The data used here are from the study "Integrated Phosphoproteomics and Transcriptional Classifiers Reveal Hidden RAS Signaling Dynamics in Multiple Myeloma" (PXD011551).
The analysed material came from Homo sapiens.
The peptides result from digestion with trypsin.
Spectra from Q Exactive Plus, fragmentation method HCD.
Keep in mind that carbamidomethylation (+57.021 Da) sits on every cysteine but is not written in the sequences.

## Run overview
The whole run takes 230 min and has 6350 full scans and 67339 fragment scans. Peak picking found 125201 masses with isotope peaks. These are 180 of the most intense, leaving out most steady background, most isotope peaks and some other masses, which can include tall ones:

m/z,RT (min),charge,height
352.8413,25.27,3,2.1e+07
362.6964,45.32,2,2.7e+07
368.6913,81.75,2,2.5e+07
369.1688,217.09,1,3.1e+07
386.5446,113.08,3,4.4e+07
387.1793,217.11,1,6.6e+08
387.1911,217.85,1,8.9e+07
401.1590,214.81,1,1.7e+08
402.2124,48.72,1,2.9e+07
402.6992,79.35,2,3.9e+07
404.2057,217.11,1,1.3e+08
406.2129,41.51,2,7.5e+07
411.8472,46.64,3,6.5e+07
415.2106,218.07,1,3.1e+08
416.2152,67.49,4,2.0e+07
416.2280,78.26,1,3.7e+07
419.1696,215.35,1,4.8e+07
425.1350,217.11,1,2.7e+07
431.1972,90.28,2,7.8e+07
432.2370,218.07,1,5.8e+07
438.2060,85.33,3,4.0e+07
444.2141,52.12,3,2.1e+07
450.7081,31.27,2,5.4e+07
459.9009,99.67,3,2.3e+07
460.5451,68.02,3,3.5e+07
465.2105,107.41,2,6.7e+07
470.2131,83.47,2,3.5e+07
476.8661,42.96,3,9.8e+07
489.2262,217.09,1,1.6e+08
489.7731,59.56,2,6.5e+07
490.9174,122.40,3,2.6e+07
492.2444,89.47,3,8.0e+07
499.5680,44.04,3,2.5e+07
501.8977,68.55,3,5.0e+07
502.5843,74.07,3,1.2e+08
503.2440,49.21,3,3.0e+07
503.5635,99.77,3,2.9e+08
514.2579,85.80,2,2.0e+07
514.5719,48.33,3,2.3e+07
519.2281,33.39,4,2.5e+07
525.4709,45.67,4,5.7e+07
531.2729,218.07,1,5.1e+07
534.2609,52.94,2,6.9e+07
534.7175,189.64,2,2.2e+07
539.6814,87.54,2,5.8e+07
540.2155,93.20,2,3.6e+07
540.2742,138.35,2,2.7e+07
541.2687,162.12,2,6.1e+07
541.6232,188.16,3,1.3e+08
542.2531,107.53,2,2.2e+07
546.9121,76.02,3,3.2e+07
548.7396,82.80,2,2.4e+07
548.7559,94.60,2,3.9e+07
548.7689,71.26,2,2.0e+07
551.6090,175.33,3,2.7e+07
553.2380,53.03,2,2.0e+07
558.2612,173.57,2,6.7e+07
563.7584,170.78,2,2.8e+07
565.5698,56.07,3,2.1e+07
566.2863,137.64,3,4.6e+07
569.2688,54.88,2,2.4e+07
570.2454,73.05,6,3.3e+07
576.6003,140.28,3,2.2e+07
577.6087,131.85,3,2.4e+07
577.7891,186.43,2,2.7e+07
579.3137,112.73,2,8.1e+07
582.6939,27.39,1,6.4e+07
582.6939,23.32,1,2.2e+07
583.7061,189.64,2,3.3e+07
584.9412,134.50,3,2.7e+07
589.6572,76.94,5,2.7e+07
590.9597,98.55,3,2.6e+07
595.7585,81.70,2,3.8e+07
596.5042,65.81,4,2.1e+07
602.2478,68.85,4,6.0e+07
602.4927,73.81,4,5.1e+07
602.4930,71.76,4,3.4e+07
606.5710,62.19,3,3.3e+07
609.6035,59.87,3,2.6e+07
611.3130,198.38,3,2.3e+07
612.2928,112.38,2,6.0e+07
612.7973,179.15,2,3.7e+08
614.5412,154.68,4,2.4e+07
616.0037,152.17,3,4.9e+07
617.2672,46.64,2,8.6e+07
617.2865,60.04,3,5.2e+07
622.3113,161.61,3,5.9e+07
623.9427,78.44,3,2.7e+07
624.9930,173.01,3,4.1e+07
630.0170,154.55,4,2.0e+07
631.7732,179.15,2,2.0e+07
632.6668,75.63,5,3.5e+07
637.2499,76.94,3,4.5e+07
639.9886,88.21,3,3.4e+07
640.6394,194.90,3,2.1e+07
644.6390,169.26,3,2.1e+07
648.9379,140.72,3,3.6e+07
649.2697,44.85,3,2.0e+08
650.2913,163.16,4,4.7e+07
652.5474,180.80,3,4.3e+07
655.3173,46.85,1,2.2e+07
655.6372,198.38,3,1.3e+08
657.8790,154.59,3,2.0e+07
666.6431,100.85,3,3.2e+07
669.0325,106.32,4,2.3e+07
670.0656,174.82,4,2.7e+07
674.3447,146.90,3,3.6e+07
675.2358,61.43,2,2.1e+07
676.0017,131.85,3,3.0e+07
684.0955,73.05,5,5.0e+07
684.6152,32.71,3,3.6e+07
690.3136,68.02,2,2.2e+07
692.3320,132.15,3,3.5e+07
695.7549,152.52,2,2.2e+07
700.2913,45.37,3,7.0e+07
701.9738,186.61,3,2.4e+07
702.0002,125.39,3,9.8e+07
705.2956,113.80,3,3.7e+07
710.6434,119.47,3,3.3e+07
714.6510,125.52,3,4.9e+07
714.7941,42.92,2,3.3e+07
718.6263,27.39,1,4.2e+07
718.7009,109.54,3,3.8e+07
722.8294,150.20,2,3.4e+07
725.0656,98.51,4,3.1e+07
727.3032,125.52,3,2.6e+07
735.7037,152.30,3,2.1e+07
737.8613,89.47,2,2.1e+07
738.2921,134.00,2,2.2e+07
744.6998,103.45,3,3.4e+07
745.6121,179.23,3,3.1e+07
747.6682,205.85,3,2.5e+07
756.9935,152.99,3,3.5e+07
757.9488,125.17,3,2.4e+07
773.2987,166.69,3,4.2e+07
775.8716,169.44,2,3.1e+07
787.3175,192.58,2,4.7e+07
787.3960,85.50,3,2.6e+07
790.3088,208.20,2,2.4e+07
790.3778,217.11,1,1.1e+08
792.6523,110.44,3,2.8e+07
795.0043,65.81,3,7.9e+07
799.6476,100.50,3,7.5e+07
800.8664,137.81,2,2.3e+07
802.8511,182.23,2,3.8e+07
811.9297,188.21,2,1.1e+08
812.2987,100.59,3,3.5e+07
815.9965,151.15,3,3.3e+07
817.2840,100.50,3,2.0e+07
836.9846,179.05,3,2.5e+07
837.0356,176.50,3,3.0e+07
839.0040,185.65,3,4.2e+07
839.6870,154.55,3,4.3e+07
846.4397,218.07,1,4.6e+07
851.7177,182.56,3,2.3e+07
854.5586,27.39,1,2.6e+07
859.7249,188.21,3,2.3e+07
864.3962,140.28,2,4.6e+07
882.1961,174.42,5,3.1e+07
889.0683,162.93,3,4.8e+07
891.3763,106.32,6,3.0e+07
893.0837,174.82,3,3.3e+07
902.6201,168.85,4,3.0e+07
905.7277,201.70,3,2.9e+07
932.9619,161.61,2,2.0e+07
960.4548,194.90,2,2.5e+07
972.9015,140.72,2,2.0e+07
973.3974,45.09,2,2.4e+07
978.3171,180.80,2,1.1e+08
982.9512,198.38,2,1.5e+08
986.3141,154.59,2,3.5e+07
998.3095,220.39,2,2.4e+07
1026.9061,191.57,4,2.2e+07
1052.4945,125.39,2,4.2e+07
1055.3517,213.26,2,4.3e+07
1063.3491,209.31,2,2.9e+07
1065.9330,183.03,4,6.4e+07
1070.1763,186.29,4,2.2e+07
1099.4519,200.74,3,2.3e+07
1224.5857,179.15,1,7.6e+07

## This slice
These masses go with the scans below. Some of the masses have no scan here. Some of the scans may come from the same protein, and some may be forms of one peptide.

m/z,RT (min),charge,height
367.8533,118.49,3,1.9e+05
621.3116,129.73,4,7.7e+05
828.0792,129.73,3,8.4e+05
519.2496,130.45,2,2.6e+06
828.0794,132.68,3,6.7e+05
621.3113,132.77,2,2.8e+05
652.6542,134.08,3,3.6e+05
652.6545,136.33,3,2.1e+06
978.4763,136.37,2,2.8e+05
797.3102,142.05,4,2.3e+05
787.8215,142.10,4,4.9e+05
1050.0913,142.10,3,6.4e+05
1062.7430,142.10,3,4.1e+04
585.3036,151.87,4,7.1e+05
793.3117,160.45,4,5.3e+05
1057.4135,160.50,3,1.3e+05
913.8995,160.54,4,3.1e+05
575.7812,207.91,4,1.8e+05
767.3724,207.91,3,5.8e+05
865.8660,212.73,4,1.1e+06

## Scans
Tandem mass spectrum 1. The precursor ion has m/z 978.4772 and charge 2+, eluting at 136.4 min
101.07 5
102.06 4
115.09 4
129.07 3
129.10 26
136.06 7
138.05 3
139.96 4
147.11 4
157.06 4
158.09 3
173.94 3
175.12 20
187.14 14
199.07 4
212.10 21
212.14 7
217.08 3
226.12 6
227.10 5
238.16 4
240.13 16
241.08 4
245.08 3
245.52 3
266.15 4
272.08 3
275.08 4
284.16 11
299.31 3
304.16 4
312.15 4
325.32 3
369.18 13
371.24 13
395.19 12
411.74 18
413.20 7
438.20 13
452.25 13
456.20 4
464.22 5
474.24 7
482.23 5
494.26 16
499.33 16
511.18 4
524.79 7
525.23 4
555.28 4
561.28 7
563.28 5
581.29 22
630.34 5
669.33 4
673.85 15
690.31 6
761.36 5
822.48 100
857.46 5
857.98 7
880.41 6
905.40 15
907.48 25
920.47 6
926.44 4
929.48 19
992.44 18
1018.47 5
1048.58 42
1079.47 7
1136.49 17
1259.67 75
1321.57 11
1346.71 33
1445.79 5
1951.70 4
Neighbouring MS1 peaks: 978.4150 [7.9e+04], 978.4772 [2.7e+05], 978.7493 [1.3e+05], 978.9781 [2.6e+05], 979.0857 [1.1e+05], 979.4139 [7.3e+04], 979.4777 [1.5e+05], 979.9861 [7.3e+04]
Assignments:
175.12 → y1
371.24 → y3
499.33 → y4
822.48 → y7
1048.58 → y9
524.79 → y9(2+)
1259.67 → y11
630.34 → y11(2+)
1346.71 → y12
673.85 → y12(2+)
1445.79 → y13
511.18 → b4
158.09 → y1-NH3
284.16 → b3-H3PO4
413.20 → b4-H3PO4
929.48 → prec-H3PO4(2+)
212.10 → int PN
227.10 → int PE
438.20 → int PNPE
452.25 → int PPEK
102.06 → immonium E
Leading candidate: TS[Phospho]LEVSPNPEPPEKPVR (prob. 65%); else T[Phospho]SLEVSPNPEPPEKPVR (prob. 35%)
Localization is not certain.

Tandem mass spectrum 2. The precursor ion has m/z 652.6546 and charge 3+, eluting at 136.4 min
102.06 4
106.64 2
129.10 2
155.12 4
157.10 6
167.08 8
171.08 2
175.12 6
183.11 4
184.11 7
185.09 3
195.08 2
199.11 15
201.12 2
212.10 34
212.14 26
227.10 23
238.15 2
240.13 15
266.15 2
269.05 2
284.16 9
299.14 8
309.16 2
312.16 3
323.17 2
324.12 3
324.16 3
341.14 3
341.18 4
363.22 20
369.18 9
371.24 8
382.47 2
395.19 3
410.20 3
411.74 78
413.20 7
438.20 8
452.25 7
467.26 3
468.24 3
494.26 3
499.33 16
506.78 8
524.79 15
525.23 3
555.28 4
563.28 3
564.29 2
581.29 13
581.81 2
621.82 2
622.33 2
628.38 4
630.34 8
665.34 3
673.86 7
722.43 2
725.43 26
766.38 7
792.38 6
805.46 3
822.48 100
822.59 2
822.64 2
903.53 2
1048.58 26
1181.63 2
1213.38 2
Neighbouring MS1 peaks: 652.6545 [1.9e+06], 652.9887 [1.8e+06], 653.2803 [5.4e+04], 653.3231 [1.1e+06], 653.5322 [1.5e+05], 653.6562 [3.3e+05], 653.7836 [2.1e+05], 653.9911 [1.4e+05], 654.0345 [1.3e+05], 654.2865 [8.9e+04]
Assignments:
175.12 → y1
371.24 → y3
499.33 → y4
628.38 → y5
725.43 → y6
363.22 → y6(2+)
822.48 → y7
411.74 → y7(2+)
1048.58 → y9
524.79 → y9(2+)
581.81 → y10(2+)
630.34 → y11(2+)
673.86 → y12(2+)
269.05 → b2
805.46 → y7-NH3
467.26 → y8-H2O(2+)
621.82 → y11-NH3(2+)
665.34 → y12-NH3(2+)
171.08 → b2-H3PO4
284.16 → b3-H3PO4
413.20 → b4-H3PO4
157.10 → int SP-CO
167.08 → int SP-H2O
184.11 → int PN-CO
185.09 → int SP
199.11 → int PE-CO
212.10 → int PN
227.10 → int PE
299.14 → int SPN
309.16 → int PNP
324.16 → int PEP
341.14 → int NPE
438.20 → int PNPE
452.25 → int PPEK
102.06 → immonium E
Leading candidate: TS[Phospho]LEVSPNPEPPEKPVR (prob. 85%); else T[Phospho]SLEVSPNPEPPEKPVR (prob. 15%)
Localization is not certain.

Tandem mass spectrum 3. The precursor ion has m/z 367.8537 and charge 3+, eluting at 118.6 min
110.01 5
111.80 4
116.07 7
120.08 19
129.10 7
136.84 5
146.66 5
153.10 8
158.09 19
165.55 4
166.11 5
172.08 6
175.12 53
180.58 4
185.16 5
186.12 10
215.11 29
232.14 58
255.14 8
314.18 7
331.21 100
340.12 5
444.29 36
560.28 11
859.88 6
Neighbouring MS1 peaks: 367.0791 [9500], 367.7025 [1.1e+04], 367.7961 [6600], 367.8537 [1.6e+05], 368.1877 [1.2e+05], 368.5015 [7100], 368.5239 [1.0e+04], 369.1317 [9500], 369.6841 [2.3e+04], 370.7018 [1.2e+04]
Assignments:
175.12 → y1
232.14 → y2
331.21 → y3
166.11 → y3(2+)
444.29 → y4
186.12 → b2
158.09 → y1-NH3
215.11 → y2-NH3
314.18 → y3-NH3
255.14 → b3-H2O
560.28 → b6-H3PO4
120.08 → immonium F
Leading candidate: KGSFS[Phospho]ALVGR (prob. 50%); else KGS[Phospho]FSALVGR (prob. 50%)
Localization is not certain.

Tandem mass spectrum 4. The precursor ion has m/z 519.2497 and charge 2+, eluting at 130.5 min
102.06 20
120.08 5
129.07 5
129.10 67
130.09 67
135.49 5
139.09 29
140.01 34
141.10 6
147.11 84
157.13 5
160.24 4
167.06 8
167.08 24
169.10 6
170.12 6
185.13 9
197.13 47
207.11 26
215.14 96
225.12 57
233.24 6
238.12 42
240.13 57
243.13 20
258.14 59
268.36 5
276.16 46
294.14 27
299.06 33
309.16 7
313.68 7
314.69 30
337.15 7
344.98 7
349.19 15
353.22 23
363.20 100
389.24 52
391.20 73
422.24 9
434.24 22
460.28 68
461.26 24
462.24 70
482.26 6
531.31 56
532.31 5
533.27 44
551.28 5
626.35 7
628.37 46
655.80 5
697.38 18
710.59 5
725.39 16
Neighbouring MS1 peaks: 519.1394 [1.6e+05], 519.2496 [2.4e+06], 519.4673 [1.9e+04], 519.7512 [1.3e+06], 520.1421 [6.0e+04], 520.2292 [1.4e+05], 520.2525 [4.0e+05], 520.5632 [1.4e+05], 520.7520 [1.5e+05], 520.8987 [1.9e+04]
Assignments:
147.11 → y1
276.16 → y2
389.24 → y3
460.28 → y4
531.31 → y5
628.37 → y6
314.69 → y6(2+)
243.13 → b2
129.10 → y1-H2O
130.09 → y1-NH3
258.14 → y2-H2O
349.19 → y7-H3PO4(2+)
225.12 → b2-H2O
551.28 → b6-H3PO4
102.06 → a1
215.14 → a2
141.10 → int PA-CO
157.13 → int AL-CO
169.10 → int PA
185.13 → int AL
240.13 → int PAA
353.22 → int PAAL
482.26 → int PAALE
Leading candidate: ELS[Phospho]PAALEK (prob. 99%)

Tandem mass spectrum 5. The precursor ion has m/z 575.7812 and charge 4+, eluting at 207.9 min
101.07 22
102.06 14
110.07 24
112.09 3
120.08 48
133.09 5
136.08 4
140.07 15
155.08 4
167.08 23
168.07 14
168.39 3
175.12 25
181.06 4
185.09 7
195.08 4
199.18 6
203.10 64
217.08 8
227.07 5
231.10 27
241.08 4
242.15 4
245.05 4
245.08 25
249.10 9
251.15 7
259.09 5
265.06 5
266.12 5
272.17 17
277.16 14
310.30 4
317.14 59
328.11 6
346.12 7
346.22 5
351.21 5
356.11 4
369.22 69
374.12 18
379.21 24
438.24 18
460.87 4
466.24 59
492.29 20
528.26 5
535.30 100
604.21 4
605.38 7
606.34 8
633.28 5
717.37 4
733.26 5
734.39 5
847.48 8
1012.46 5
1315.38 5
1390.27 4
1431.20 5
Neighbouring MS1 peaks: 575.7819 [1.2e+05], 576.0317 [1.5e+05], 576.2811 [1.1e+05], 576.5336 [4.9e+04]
Assignments:
175.12 → y1
272.17 → y2
369.22 → y3
633.28 → y5
317.14 → y5(2+)
231.10 → b2
346.12 → b3
604.21 → b5
351.21 → y3-H2O
438.24 → y4-H3PO4
535.30 → y5-H3PO4
606.34 → y6-H3PO4
734.39 → y7-H3PO4
847.48 → y8-H3PO4
328.11 → b3-H2O
733.26 → b6-H2O
203.10 → a2
217.08 → int ED-CO
227.07 → int ED-H2O
241.08 → int EE-H2O
242.15 → int IQ
245.08 → int ED
251.15 → int HL
259.09 → int EE
265.06 → int PS[Phospho]
266.12 → int QH
356.11 → int EDE-H2O
374.12 → int EDE
379.21 → int IQH
492.29 → int LIQH
101.07 → immonium Q
102.06 → immonium E
110.07 → immonium H
112.09 → immonium R-NH3
120.08 → immonium F
Leading candidate: TEDEEFLIQHLLQAPS[Phospho]PPR (prob. 99%)

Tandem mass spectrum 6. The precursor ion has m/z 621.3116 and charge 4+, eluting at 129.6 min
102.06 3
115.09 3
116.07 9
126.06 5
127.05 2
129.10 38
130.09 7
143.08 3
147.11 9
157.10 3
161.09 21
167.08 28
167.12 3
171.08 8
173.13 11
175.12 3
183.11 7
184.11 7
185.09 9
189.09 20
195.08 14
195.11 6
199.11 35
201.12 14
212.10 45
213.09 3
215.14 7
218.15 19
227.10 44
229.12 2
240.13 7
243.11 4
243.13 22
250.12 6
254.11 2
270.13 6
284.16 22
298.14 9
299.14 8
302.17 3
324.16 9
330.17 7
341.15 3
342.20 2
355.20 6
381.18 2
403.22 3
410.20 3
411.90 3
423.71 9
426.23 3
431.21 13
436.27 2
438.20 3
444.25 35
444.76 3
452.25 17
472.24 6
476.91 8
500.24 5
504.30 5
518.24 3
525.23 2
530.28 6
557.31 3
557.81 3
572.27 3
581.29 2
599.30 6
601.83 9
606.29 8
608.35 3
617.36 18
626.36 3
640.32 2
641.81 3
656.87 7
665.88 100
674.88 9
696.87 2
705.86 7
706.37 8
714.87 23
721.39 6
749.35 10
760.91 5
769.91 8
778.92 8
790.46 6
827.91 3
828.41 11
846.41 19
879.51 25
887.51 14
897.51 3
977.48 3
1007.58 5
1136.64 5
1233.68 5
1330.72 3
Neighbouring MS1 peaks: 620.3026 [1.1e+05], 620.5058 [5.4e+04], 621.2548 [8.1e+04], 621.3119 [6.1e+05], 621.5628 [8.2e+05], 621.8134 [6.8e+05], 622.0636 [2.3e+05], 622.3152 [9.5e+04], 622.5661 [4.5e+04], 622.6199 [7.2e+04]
Assignments:
147.11 → y1
218.15 → y2
977.48 → y8
714.87 → y12(2+)
476.91 → y12(3+)
827.91 → y14(2+)
189.09 → b2
302.17 → b3
431.21 → b4
530.28 → b5
828.41 → b8
129.10 → y1-H2O
130.09 → y1-NH3
201.12 → y2-NH3
330.17 → y3-NH3
426.23 → y4-H2O
879.51 → y8-H3PO4
504.30 → y9-H3PO4(2+)
1136.64 → y10-H3PO4
617.36 → y11-H3PO4(2+)
665.88 → y12-H3PO4(2+)
705.86 → y12-H2O(2+)
778.92 → y14-H3PO4(2+)
171.08 → b2-H2O
284.16 → b3-H2O
599.30 → b6-H2O
161.09 → a2
403.22 → a4
157.10 → int SP-CO
167.08 → int SP-H2O
167.12 → int PP-CO
184.11 → int PN-CO
185.09 → int SP
195.11 → int PP
199.11 → int PE-CO
212.10 → int PN
215.14 → int LE-CO
227.10 → int PE
229.12 → int EV
243.13 → int LE
298.14 → int PEA
299.14 → int SPN
324.16 → int PEP
341.15 → int NPE
342.20 → int LEV
355.20 → int PEK
438.20 → int PNPE
452.25 → int PPEK
102.06 → immonium E
Leading candidate: TSLEVSPNPEPPEKPVRT[Phospho]PEAK (prob. 99%)

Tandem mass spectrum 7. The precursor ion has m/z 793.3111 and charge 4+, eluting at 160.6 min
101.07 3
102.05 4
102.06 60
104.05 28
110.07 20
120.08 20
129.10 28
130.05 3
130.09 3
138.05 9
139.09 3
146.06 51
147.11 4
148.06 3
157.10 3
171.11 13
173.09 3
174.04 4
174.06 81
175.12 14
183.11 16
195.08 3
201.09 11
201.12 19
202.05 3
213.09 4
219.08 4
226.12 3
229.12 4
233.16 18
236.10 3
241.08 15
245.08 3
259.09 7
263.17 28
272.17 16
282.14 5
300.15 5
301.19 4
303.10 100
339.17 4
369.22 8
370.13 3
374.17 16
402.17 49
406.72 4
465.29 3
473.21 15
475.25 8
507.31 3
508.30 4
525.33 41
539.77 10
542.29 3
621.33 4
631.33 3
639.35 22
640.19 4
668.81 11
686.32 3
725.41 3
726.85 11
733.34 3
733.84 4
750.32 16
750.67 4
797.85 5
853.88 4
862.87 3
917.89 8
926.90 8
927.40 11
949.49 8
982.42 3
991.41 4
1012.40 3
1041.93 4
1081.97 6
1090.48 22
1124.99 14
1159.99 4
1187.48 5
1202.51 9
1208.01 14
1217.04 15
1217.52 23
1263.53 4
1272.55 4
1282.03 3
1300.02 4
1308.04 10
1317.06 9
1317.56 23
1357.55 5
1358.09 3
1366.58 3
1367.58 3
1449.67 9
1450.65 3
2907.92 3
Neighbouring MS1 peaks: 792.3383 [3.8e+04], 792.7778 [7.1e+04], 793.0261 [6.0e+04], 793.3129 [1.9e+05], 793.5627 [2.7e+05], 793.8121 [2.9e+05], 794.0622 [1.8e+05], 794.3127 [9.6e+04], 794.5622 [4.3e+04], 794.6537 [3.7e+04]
Assignments:
175.12 → y1
272.17 → y2
525.33 → y4
263.17 → y4(2+)
725.41 → y6
406.72 → y7(2+)
949.49 → y8
475.25 → y8(2+)
539.77 → y9(2+)
668.81 → y11(2+)
733.34 → y12(2+)
797.85 → y13(2+)
926.90 → y15(2+)
1090.48 → y18(2+)
507.31 → y4-H2O
508.30 → y4-NH3
917.89 → y15-H2O(2+)
982.42 → y16-H2O(2+)
1124.99 → y19-H3PO4(2+)
282.14 → int EVA-H2O
300.15 → int EVA
102.06 → immonium E
104.05 → immonium M
110.07 → immonium H
733.84 → y12(2+)+i
927.40 → y15(2+)+i
Leading candidate: MEVAEPS[Phospho]S[Phospho]PTEEEEEEEEHSAEPRPR (prob. 98%)

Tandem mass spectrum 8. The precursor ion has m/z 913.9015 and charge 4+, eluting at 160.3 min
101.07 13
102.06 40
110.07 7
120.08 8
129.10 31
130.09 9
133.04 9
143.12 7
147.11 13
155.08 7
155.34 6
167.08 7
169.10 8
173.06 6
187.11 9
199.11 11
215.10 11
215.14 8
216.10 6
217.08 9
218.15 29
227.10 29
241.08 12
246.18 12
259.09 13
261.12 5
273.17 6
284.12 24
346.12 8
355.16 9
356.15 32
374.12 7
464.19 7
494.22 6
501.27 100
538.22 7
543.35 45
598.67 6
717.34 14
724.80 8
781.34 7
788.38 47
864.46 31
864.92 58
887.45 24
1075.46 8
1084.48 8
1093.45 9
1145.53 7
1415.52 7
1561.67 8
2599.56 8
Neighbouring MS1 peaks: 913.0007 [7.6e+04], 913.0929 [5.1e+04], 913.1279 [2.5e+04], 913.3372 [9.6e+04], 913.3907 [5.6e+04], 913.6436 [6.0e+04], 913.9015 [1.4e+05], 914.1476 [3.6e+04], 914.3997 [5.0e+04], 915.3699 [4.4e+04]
Assignments:
147.11 → y1
218.15 → y2
501.27 → y5
717.34 → y7
788.38 → y8
887.45 → y9
1093.45 → b9
724.80 → b12(2+)
1561.67 → b13
781.34 → b13(2+)
129.10 → y1-H2O
130.09 → y1-NH3
1075.46 → b9-H2O
538.22 → b9-H2O(2+)
102.06 → a1
216.10 → a2
155.08 → int PG
199.11 → int PT
215.14 → int TL
217.08 → int SE
227.10 → int PE
241.08 → int EE-H2O
259.09 → int EE
284.12 → int EPG
355.16 → int PGEA
356.15 → int PEE
101.07 → immonium Q
110.07 → immonium H
133.04 → immonium C(cam)
Leading candidate: ENENIHNQNPEELCTS[Phospho]PTLM[Oxidation]TSQVASEPGEAK with an M+2 precursor (prob. 55%); else ENENIHNQNPEELCTSPTLM[Oxidation]TS[Phospho]QVASEPGEAK with an M+2 precursor (prob. 10%); else ENENIHNQNPEELCTSPTLM[Oxidation]T[Phospho]SQVASEPGEAK with an M+2 precursor (prob. 10%); else ENENIHNQNPEELCT[Phospho]SPTLM[Oxidation]TSQVASEPGEAK with an M+2 precursor (prob. 5%)
Localization is not certain.

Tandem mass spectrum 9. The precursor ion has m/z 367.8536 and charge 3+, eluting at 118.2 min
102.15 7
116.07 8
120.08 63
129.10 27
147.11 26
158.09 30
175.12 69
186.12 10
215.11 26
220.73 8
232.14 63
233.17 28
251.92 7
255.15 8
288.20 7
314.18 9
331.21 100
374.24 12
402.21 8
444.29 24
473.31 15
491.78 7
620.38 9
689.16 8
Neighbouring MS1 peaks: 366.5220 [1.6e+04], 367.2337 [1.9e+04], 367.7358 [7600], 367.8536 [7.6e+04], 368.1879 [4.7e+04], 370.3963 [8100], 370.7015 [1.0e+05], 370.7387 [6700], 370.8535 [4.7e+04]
Assignments:
175.12 → y1
232.14 → y2
331.21 → y3
444.29 → y4
186.12 → b2
158.09 → y1-NH3
215.11 → y2-NH3
314.18 → y3-NH3
255.15 → b3-H2O
402.21 → b4-H2O
120.08 → immonium F
Leading candidate: KGSFS[Phospho]ALVGR (prob. 65%); else KGS[Phospho]FSALVGR (prob. 30%)
Localization is not certain.

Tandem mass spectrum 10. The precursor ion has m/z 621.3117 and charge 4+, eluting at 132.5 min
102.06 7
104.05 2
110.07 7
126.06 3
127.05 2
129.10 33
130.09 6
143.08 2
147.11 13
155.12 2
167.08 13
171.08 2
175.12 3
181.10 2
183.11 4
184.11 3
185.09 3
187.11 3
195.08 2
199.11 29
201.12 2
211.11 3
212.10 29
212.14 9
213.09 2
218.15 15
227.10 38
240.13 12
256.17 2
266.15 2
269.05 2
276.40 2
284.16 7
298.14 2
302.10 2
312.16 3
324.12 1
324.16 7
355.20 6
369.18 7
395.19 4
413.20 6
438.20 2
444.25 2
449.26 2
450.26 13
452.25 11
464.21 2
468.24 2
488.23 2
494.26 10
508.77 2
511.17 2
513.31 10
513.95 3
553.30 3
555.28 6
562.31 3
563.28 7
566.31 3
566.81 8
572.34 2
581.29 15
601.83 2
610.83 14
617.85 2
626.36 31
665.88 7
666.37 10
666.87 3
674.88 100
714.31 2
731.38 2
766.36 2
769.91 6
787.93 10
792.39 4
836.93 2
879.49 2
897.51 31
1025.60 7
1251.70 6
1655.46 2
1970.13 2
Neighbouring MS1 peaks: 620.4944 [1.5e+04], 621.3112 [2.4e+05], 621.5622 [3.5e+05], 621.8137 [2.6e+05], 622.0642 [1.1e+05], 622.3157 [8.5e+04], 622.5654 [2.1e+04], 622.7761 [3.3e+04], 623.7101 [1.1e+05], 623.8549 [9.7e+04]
Against scan 2, this peptide measures about 526.28 Da heavier. Shared peaks include that scan's b2. Shifted by that mass, divided by the ion's charge: that scan's y3 to 897.51 (y8 here), y6 to 1251.70 (y11 here), y6(2+) to 626.36 (y11(2+) here), y7(2+) to 674.88 (y12(2+) here), y9(2+) to 787.93 (y14(2+) here).
Assignments:
147.11 → y1
218.15 → y2
444.25 → y4
897.51 → y8
449.26 → y8(2+)
513.31 → y9(2+)
1251.70 → y11
626.36 → y11(2+)
674.88 → y12(2+)
450.26 → y12(3+)
787.93 → y14(2+)
269.05 → b2
511.17 → b4
129.10 → y1-H2O
130.09 → y1-NH3
201.12 → y2-NH3
879.49 → y8-H2O
617.85 → y11-NH3(2+)
665.88 → y12-H2O(2+)
666.37 → y12-NH3(2+)
171.08 → b2-H3PO4
284.16 → b3-H3PO4
413.20 → b4-H3PO4
167.08 → int SP-H2O
181.10 → int TP-H2O
184.11 → int PN-CO
185.09 → int SP
187.11 → int VS
199.11 → int TP
212.10 → int PN
227.10 → int PE
298.14 → int PEA
324.16 → int PEP
355.20 → int PEK
438.20 → int PNPE
452.25 → int PPEK
102.06 → immonium E
Leading candidate: TS[Phospho]LEVSPNPEPPEKPVRTPEAK (prob. 85%); else T[Phospho]SLEVSPNPEPPEKPVRTPEAK (prob. 10%)
Localization is not certain.

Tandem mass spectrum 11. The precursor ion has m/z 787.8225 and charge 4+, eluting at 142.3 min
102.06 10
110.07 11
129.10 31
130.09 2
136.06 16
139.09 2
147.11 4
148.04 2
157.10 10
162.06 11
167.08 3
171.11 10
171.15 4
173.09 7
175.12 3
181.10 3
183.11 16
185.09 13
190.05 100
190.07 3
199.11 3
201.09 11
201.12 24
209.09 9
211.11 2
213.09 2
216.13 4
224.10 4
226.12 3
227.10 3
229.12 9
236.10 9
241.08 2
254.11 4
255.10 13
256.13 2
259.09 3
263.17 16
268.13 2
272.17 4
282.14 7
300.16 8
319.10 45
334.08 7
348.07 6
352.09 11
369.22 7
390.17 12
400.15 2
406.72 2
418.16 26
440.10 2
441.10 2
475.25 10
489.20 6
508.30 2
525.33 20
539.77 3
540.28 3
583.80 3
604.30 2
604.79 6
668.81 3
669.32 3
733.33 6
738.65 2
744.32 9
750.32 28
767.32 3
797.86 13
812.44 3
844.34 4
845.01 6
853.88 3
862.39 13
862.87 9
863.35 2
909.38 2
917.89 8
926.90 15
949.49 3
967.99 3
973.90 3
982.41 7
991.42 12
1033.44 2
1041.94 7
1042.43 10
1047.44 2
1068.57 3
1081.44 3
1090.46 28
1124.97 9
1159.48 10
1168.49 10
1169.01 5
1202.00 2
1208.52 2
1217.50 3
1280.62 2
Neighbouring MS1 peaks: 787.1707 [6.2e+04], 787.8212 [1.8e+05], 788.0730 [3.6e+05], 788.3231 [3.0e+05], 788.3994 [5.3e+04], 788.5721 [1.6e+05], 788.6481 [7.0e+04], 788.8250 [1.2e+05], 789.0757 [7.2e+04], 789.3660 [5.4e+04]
Compared with scan 7, this peptide measures about 21.95 Da lighter. The peaks in common include that scan's y8, y8(2+), y9(2+), y11(2+), y12(2+), y13(2+), y15(2+) and y18(2+).
Assignments:
175.12 → y1
272.17 → y2
525.33 → y4
263.17 → y4(2+)
812.44 → y7
406.72 → y7(2+)
949.49 → y8
475.25 → y8(2+)
539.77 → y9(2+)
668.81 → y11(2+)
733.33 → y12(2+)
797.86 → y13(2+)
862.39 → y14(2+)
926.90 → y15(2+)
991.42 → y16(2+)
1041.94 → y17(2+)
1090.46 → y18(2+)
844.34 → y21(3+)
190.05 → b1
319.10 → b2
418.16 → b3
489.20 → b4
508.30 → y4-NH3
917.89 → y15-H2O(2+)
982.41 → y16-H2O(2+)
1033.44 → y17-NH3(2+)
1124.97 → y19-H3PO4(2+)
1168.49 → y20-H3PO4(2+)
255.10 → b2-CH4SO
400.15 → b3-H2O
162.06 → a1
390.17 → a3
157.10 → int PS-CO
167.08 → int PS-H2O
171.11 → int VA
173.09 → int AE-CO
181.10 → int PT-H2O
185.09 → int PS
199.11 → int PT
201.09 → int AE
201.12 → int EV-CO
209.09 → int EP-H2O
211.11 → int EV-H2O
227.10 → int EP
229.12 → int EV
241.08 → int EE-H2O
259.09 → int EE
282.14 → int EVA-H2O
300.16 → int EVA
334.08 → int PSS[Phospho]-H2O
352.09 → int PSS[Phospho]
102.06 → immonium E
110.07 → immonium H
669.32 → y11(2+)+i
1042.43 → y17(2+)+i
Leading candidate: [Acetyl]-M[Oxidation]EVAEPSS[Phospho]PTEEEEEEEEHSAEPRPR (prob. 90%); else [Acetyl]-M[Oxidation]EVAEPS[Phospho]SPTEEEEEEEEHSAEPRPR (prob. 5%)
Localization is not certain.

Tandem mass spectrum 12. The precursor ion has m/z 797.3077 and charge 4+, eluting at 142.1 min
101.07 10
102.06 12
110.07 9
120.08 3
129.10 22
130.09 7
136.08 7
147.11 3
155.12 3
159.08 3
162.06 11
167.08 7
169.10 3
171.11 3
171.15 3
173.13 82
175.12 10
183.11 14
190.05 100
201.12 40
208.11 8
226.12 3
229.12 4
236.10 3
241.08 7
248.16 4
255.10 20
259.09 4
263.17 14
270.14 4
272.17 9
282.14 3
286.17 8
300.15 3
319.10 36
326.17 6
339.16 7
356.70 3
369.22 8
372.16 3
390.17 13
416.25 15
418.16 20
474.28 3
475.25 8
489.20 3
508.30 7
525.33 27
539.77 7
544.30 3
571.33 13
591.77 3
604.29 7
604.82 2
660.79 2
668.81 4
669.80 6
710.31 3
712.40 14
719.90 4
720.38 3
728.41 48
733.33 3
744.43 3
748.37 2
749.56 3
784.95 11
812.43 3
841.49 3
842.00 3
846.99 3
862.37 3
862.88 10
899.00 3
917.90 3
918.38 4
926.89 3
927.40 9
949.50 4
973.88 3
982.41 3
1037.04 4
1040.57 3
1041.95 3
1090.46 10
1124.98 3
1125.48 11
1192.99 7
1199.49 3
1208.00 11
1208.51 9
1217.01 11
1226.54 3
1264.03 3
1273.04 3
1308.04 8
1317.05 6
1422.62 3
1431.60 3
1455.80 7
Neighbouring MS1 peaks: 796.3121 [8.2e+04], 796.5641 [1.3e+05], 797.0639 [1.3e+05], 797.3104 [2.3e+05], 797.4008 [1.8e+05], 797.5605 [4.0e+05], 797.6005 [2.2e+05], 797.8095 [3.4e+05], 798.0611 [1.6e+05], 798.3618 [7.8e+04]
Compared with scan 7, the neutral mass is about 15.99 Da heavier. The peaks in common include scan 7's y4(2+), y8, y8(2+), y9(2+), y11(2+), y12(2+), y15(2+) and y18(2+).
Assignments:
175.12 → y1
272.17 → y2
525.33 → y4
263.17 → y4(2+)
812.43 → y7
949.50 → y8
475.25 → y8(2+)
539.77 → y9(2+)
604.29 → y10(2+)
668.81 → y11(2+)
733.33 → y12(2+)
862.37 → y14(2+)
926.89 → y15(2+)
1041.95 → y17(2+)
1090.46 → y18(2+)
508.30 → y4-NH3
917.90 → y15-H2O(2+)
918.38 → y15-NH3(2+)
982.41 → y16-H2O(2+)
1124.98 → y19-H3PO4(2+)
102.06 → immonium E
110.07 → immonium H
Leading candidate: M[Oxidation]EVAEPS[Phospho]S[Phospho]PTEEEEEEEEHSAEPRPR (prob. 98%)

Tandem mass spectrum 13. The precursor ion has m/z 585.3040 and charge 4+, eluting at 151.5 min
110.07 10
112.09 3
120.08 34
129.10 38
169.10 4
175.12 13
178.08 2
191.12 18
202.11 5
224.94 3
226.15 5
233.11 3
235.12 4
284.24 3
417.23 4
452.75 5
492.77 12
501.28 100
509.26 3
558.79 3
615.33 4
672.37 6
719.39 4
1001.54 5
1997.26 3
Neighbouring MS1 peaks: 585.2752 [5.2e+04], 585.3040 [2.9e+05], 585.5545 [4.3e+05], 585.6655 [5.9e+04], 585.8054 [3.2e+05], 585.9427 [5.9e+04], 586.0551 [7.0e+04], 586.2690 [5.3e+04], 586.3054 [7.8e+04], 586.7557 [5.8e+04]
Assignments: none
Leading candidate: unidentified

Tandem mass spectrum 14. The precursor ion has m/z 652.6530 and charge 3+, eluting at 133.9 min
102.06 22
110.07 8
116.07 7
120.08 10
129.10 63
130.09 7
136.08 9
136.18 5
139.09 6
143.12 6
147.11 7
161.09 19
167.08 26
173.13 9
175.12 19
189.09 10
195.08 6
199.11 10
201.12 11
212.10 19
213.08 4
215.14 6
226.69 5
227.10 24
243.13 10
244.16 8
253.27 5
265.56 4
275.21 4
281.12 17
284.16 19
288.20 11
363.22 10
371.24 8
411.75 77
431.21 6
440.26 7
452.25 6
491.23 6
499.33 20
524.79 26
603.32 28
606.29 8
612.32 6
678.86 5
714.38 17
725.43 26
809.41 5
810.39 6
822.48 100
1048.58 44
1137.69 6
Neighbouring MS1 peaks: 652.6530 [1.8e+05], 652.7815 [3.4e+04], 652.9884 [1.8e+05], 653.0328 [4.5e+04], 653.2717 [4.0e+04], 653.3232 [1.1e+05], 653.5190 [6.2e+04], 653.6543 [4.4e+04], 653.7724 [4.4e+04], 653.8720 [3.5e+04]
Same precursor as scan 2, but 2 min earlier. A modification may sit on another residue here, which would move the fragments between the two sites. Shared peaks include scan 2's y3, y4, y6, y6(2+), y7, y7(2+), y9 and y9(2+).
Assignments:
175.12 → y1
371.24 → y3
499.33 → y4
725.43 → y6
363.22 → y6(2+)
822.48 → y7
411.75 → y7(2+)
1048.58 → y9
524.79 → y9(2+)
189.09 → b2
431.21 → b4
714.38 → y13-H3PO4(2+)
284.16 → b3-H2O
810.39 → b8-H3PO4
161.09 → a2
173.13 → int SL-CO
199.11 → int PE-CO
201.12 → int SL
212.10 → int PN
215.14 → int LE-CO
227.10 → int PE
243.13 → int LE
452.25 → int PPEK
102.06 → immonium E
Leading candidate: TSLEVS[Phospho]PNPEPPEKPVR (prob. 99%)

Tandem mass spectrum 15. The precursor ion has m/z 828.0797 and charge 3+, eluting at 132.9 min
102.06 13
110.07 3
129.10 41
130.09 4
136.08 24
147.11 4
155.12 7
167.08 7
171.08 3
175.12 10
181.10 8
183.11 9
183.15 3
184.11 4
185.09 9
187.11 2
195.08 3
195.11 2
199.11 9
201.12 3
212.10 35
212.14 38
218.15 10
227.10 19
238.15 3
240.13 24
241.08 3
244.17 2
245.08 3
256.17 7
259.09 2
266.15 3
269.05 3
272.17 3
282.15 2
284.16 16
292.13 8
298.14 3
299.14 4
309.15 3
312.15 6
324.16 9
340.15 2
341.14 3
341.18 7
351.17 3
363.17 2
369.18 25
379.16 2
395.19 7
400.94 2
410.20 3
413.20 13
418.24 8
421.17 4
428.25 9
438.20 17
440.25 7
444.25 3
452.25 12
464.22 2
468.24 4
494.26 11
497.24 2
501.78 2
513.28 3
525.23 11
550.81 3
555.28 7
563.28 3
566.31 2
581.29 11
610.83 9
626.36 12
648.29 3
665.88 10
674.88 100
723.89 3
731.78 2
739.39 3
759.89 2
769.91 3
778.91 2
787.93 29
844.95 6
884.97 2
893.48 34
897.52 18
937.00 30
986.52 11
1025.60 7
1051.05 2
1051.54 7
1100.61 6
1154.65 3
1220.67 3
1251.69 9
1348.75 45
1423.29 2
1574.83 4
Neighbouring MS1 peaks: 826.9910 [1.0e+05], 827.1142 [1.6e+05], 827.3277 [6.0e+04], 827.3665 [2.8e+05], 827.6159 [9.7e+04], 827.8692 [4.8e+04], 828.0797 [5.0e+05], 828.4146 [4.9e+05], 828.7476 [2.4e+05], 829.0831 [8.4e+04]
Same neutral mass as scan 10, at another charge and at about the same time. The peaks in common include scan 10's y1, y2, y4, y8, y11, y11(2+), y12(2+) and y14(2+).
Assignments:
147.11 → y1
218.15 → y2
444.25 → y4
897.52 → y8
1025.60 → y9
1154.65 → y10
1251.69 → y11
626.36 → y11(2+)
1348.75 → y12
674.88 → y12(2+)
739.39 → y13(2+)
1574.83 → y14
787.93 → y14(2+)
844.95 → y15(2+)
893.48 → y16(2+)
937.00 → y17(2+)
986.52 → y18(2+)
1051.05 → y19(2+)
269.05 → b2
129.10 → y1-H2O
130.09 → y1-NH3
201.12 → y2-NH3
440.25 → y8-H2O(2+)
665.88 → y12-H2O(2+)
778.91 → y14-H2O(2+)
884.97 → y16-NH3(2+)
171.08 → b2-H3PO4
284.16 → b3-H3PO4
413.20 → b4-H3PO4
167.08 → int SP-H2O
181.10 → int TP-H2O
184.11 → int PN-CO
185.09 → int SP
187.11 → int VS
195.11 → int PP
199.11 → int TP
212.10 → int PN
227.10 → int PE
298.14 → int PEA
299.14 → int SPN
309.15 → int PNP
324.16 → int PEP
341.14 → int NPE
438.20 → int PNPE
452.25 → int PPEK
102.06 → immonium E
Leading candidate: TS[Phospho]LEVSPNPEPPEKPVRTPEAK (prob. 85%); else T[Phospho]SLEVSPNPEPPEKPVRTPEAK (prob. 15%)
Localization is not certain.

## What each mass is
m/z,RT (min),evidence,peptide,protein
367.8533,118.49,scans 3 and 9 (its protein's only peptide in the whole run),KGSFS[Phospho]ALVGR (site uncertain),CUL4A (rests on one peptide)
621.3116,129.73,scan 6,TSLEVSPNPEPPEKPVRT[Phospho]PEAK,BIN2
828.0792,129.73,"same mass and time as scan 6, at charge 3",TSLEVSPNPEPPEKPVRT[Phospho]PEAK,BIN2
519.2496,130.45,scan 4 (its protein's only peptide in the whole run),ELS[Phospho]PAALEK,SURF6 (rests on one peptide)
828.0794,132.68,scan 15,TS[Phospho]LEVSPNPEPPEKPVRTPEAK (site uncertain),BIN2
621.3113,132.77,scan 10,TS[Phospho]LEVSPNPEPPEKPVRTPEAK (site uncertain),BIN2
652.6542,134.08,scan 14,TSLEVS[Phospho]PNPEPPEKPVR,BIN2
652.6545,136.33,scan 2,TS[Phospho]LEVSPNPEPPEKPVR (site uncertain),BIN2
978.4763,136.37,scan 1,TS[Phospho]LEVSPNPEPPEKPVR (site uncertain),BIN2
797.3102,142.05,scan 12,M[Oxidation]EVAEPS[Phospho]S[Phospho]PTEEEEEEEEHSAEPRPR,BABAM1
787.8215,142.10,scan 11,[Acetyl]-M[Oxidation]EVAEPSS[Phospho]PTEEEEEEEEHSAEPRPR (site uncertain),BABAM1
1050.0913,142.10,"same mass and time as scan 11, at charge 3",[Acetyl]-M[Oxidation]EVAEPSS[Phospho]PTEEEEEEEEHSAEPRPR (site uncertain),BABAM1
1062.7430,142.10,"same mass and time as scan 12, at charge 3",M[Oxidation]EVAEPS[Phospho]S[Phospho]PTEEEEEEEEHSAEPRPR,BABAM1
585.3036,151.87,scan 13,unassigned,-
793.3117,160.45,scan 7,MEVAEPS[Phospho]S[Phospho]PTEEEEEEEEHSAEPRPR,BABAM1
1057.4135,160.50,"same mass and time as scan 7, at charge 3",MEVAEPS[Phospho]S[Phospho]PTEEEEEEEEHSAEPRPR,BABAM1
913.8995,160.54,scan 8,ENENIHNQNPEELCTS[Phospho]PTLM[Oxidation]TSQVASEPGEAK with an M+2 precursor (site uncertain),BIN2
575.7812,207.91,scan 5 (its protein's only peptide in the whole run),TEDEEFLIQHLLQAPS[Phospho]PPR,PRR12 (rests on one peptide)
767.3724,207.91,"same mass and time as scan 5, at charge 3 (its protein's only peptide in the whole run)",TEDEEFLIQHLLQAPS[Phospho]PPR,PRR12 (rests on one peptide)
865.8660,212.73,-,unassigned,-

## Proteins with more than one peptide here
- Scans 1, 2, 6, 8, 10, 14 and 15: 3 peptides of Bridging integrator 2 (BIN2, Q9UBW5). These scans cover residues 461-514 of its 565 residues.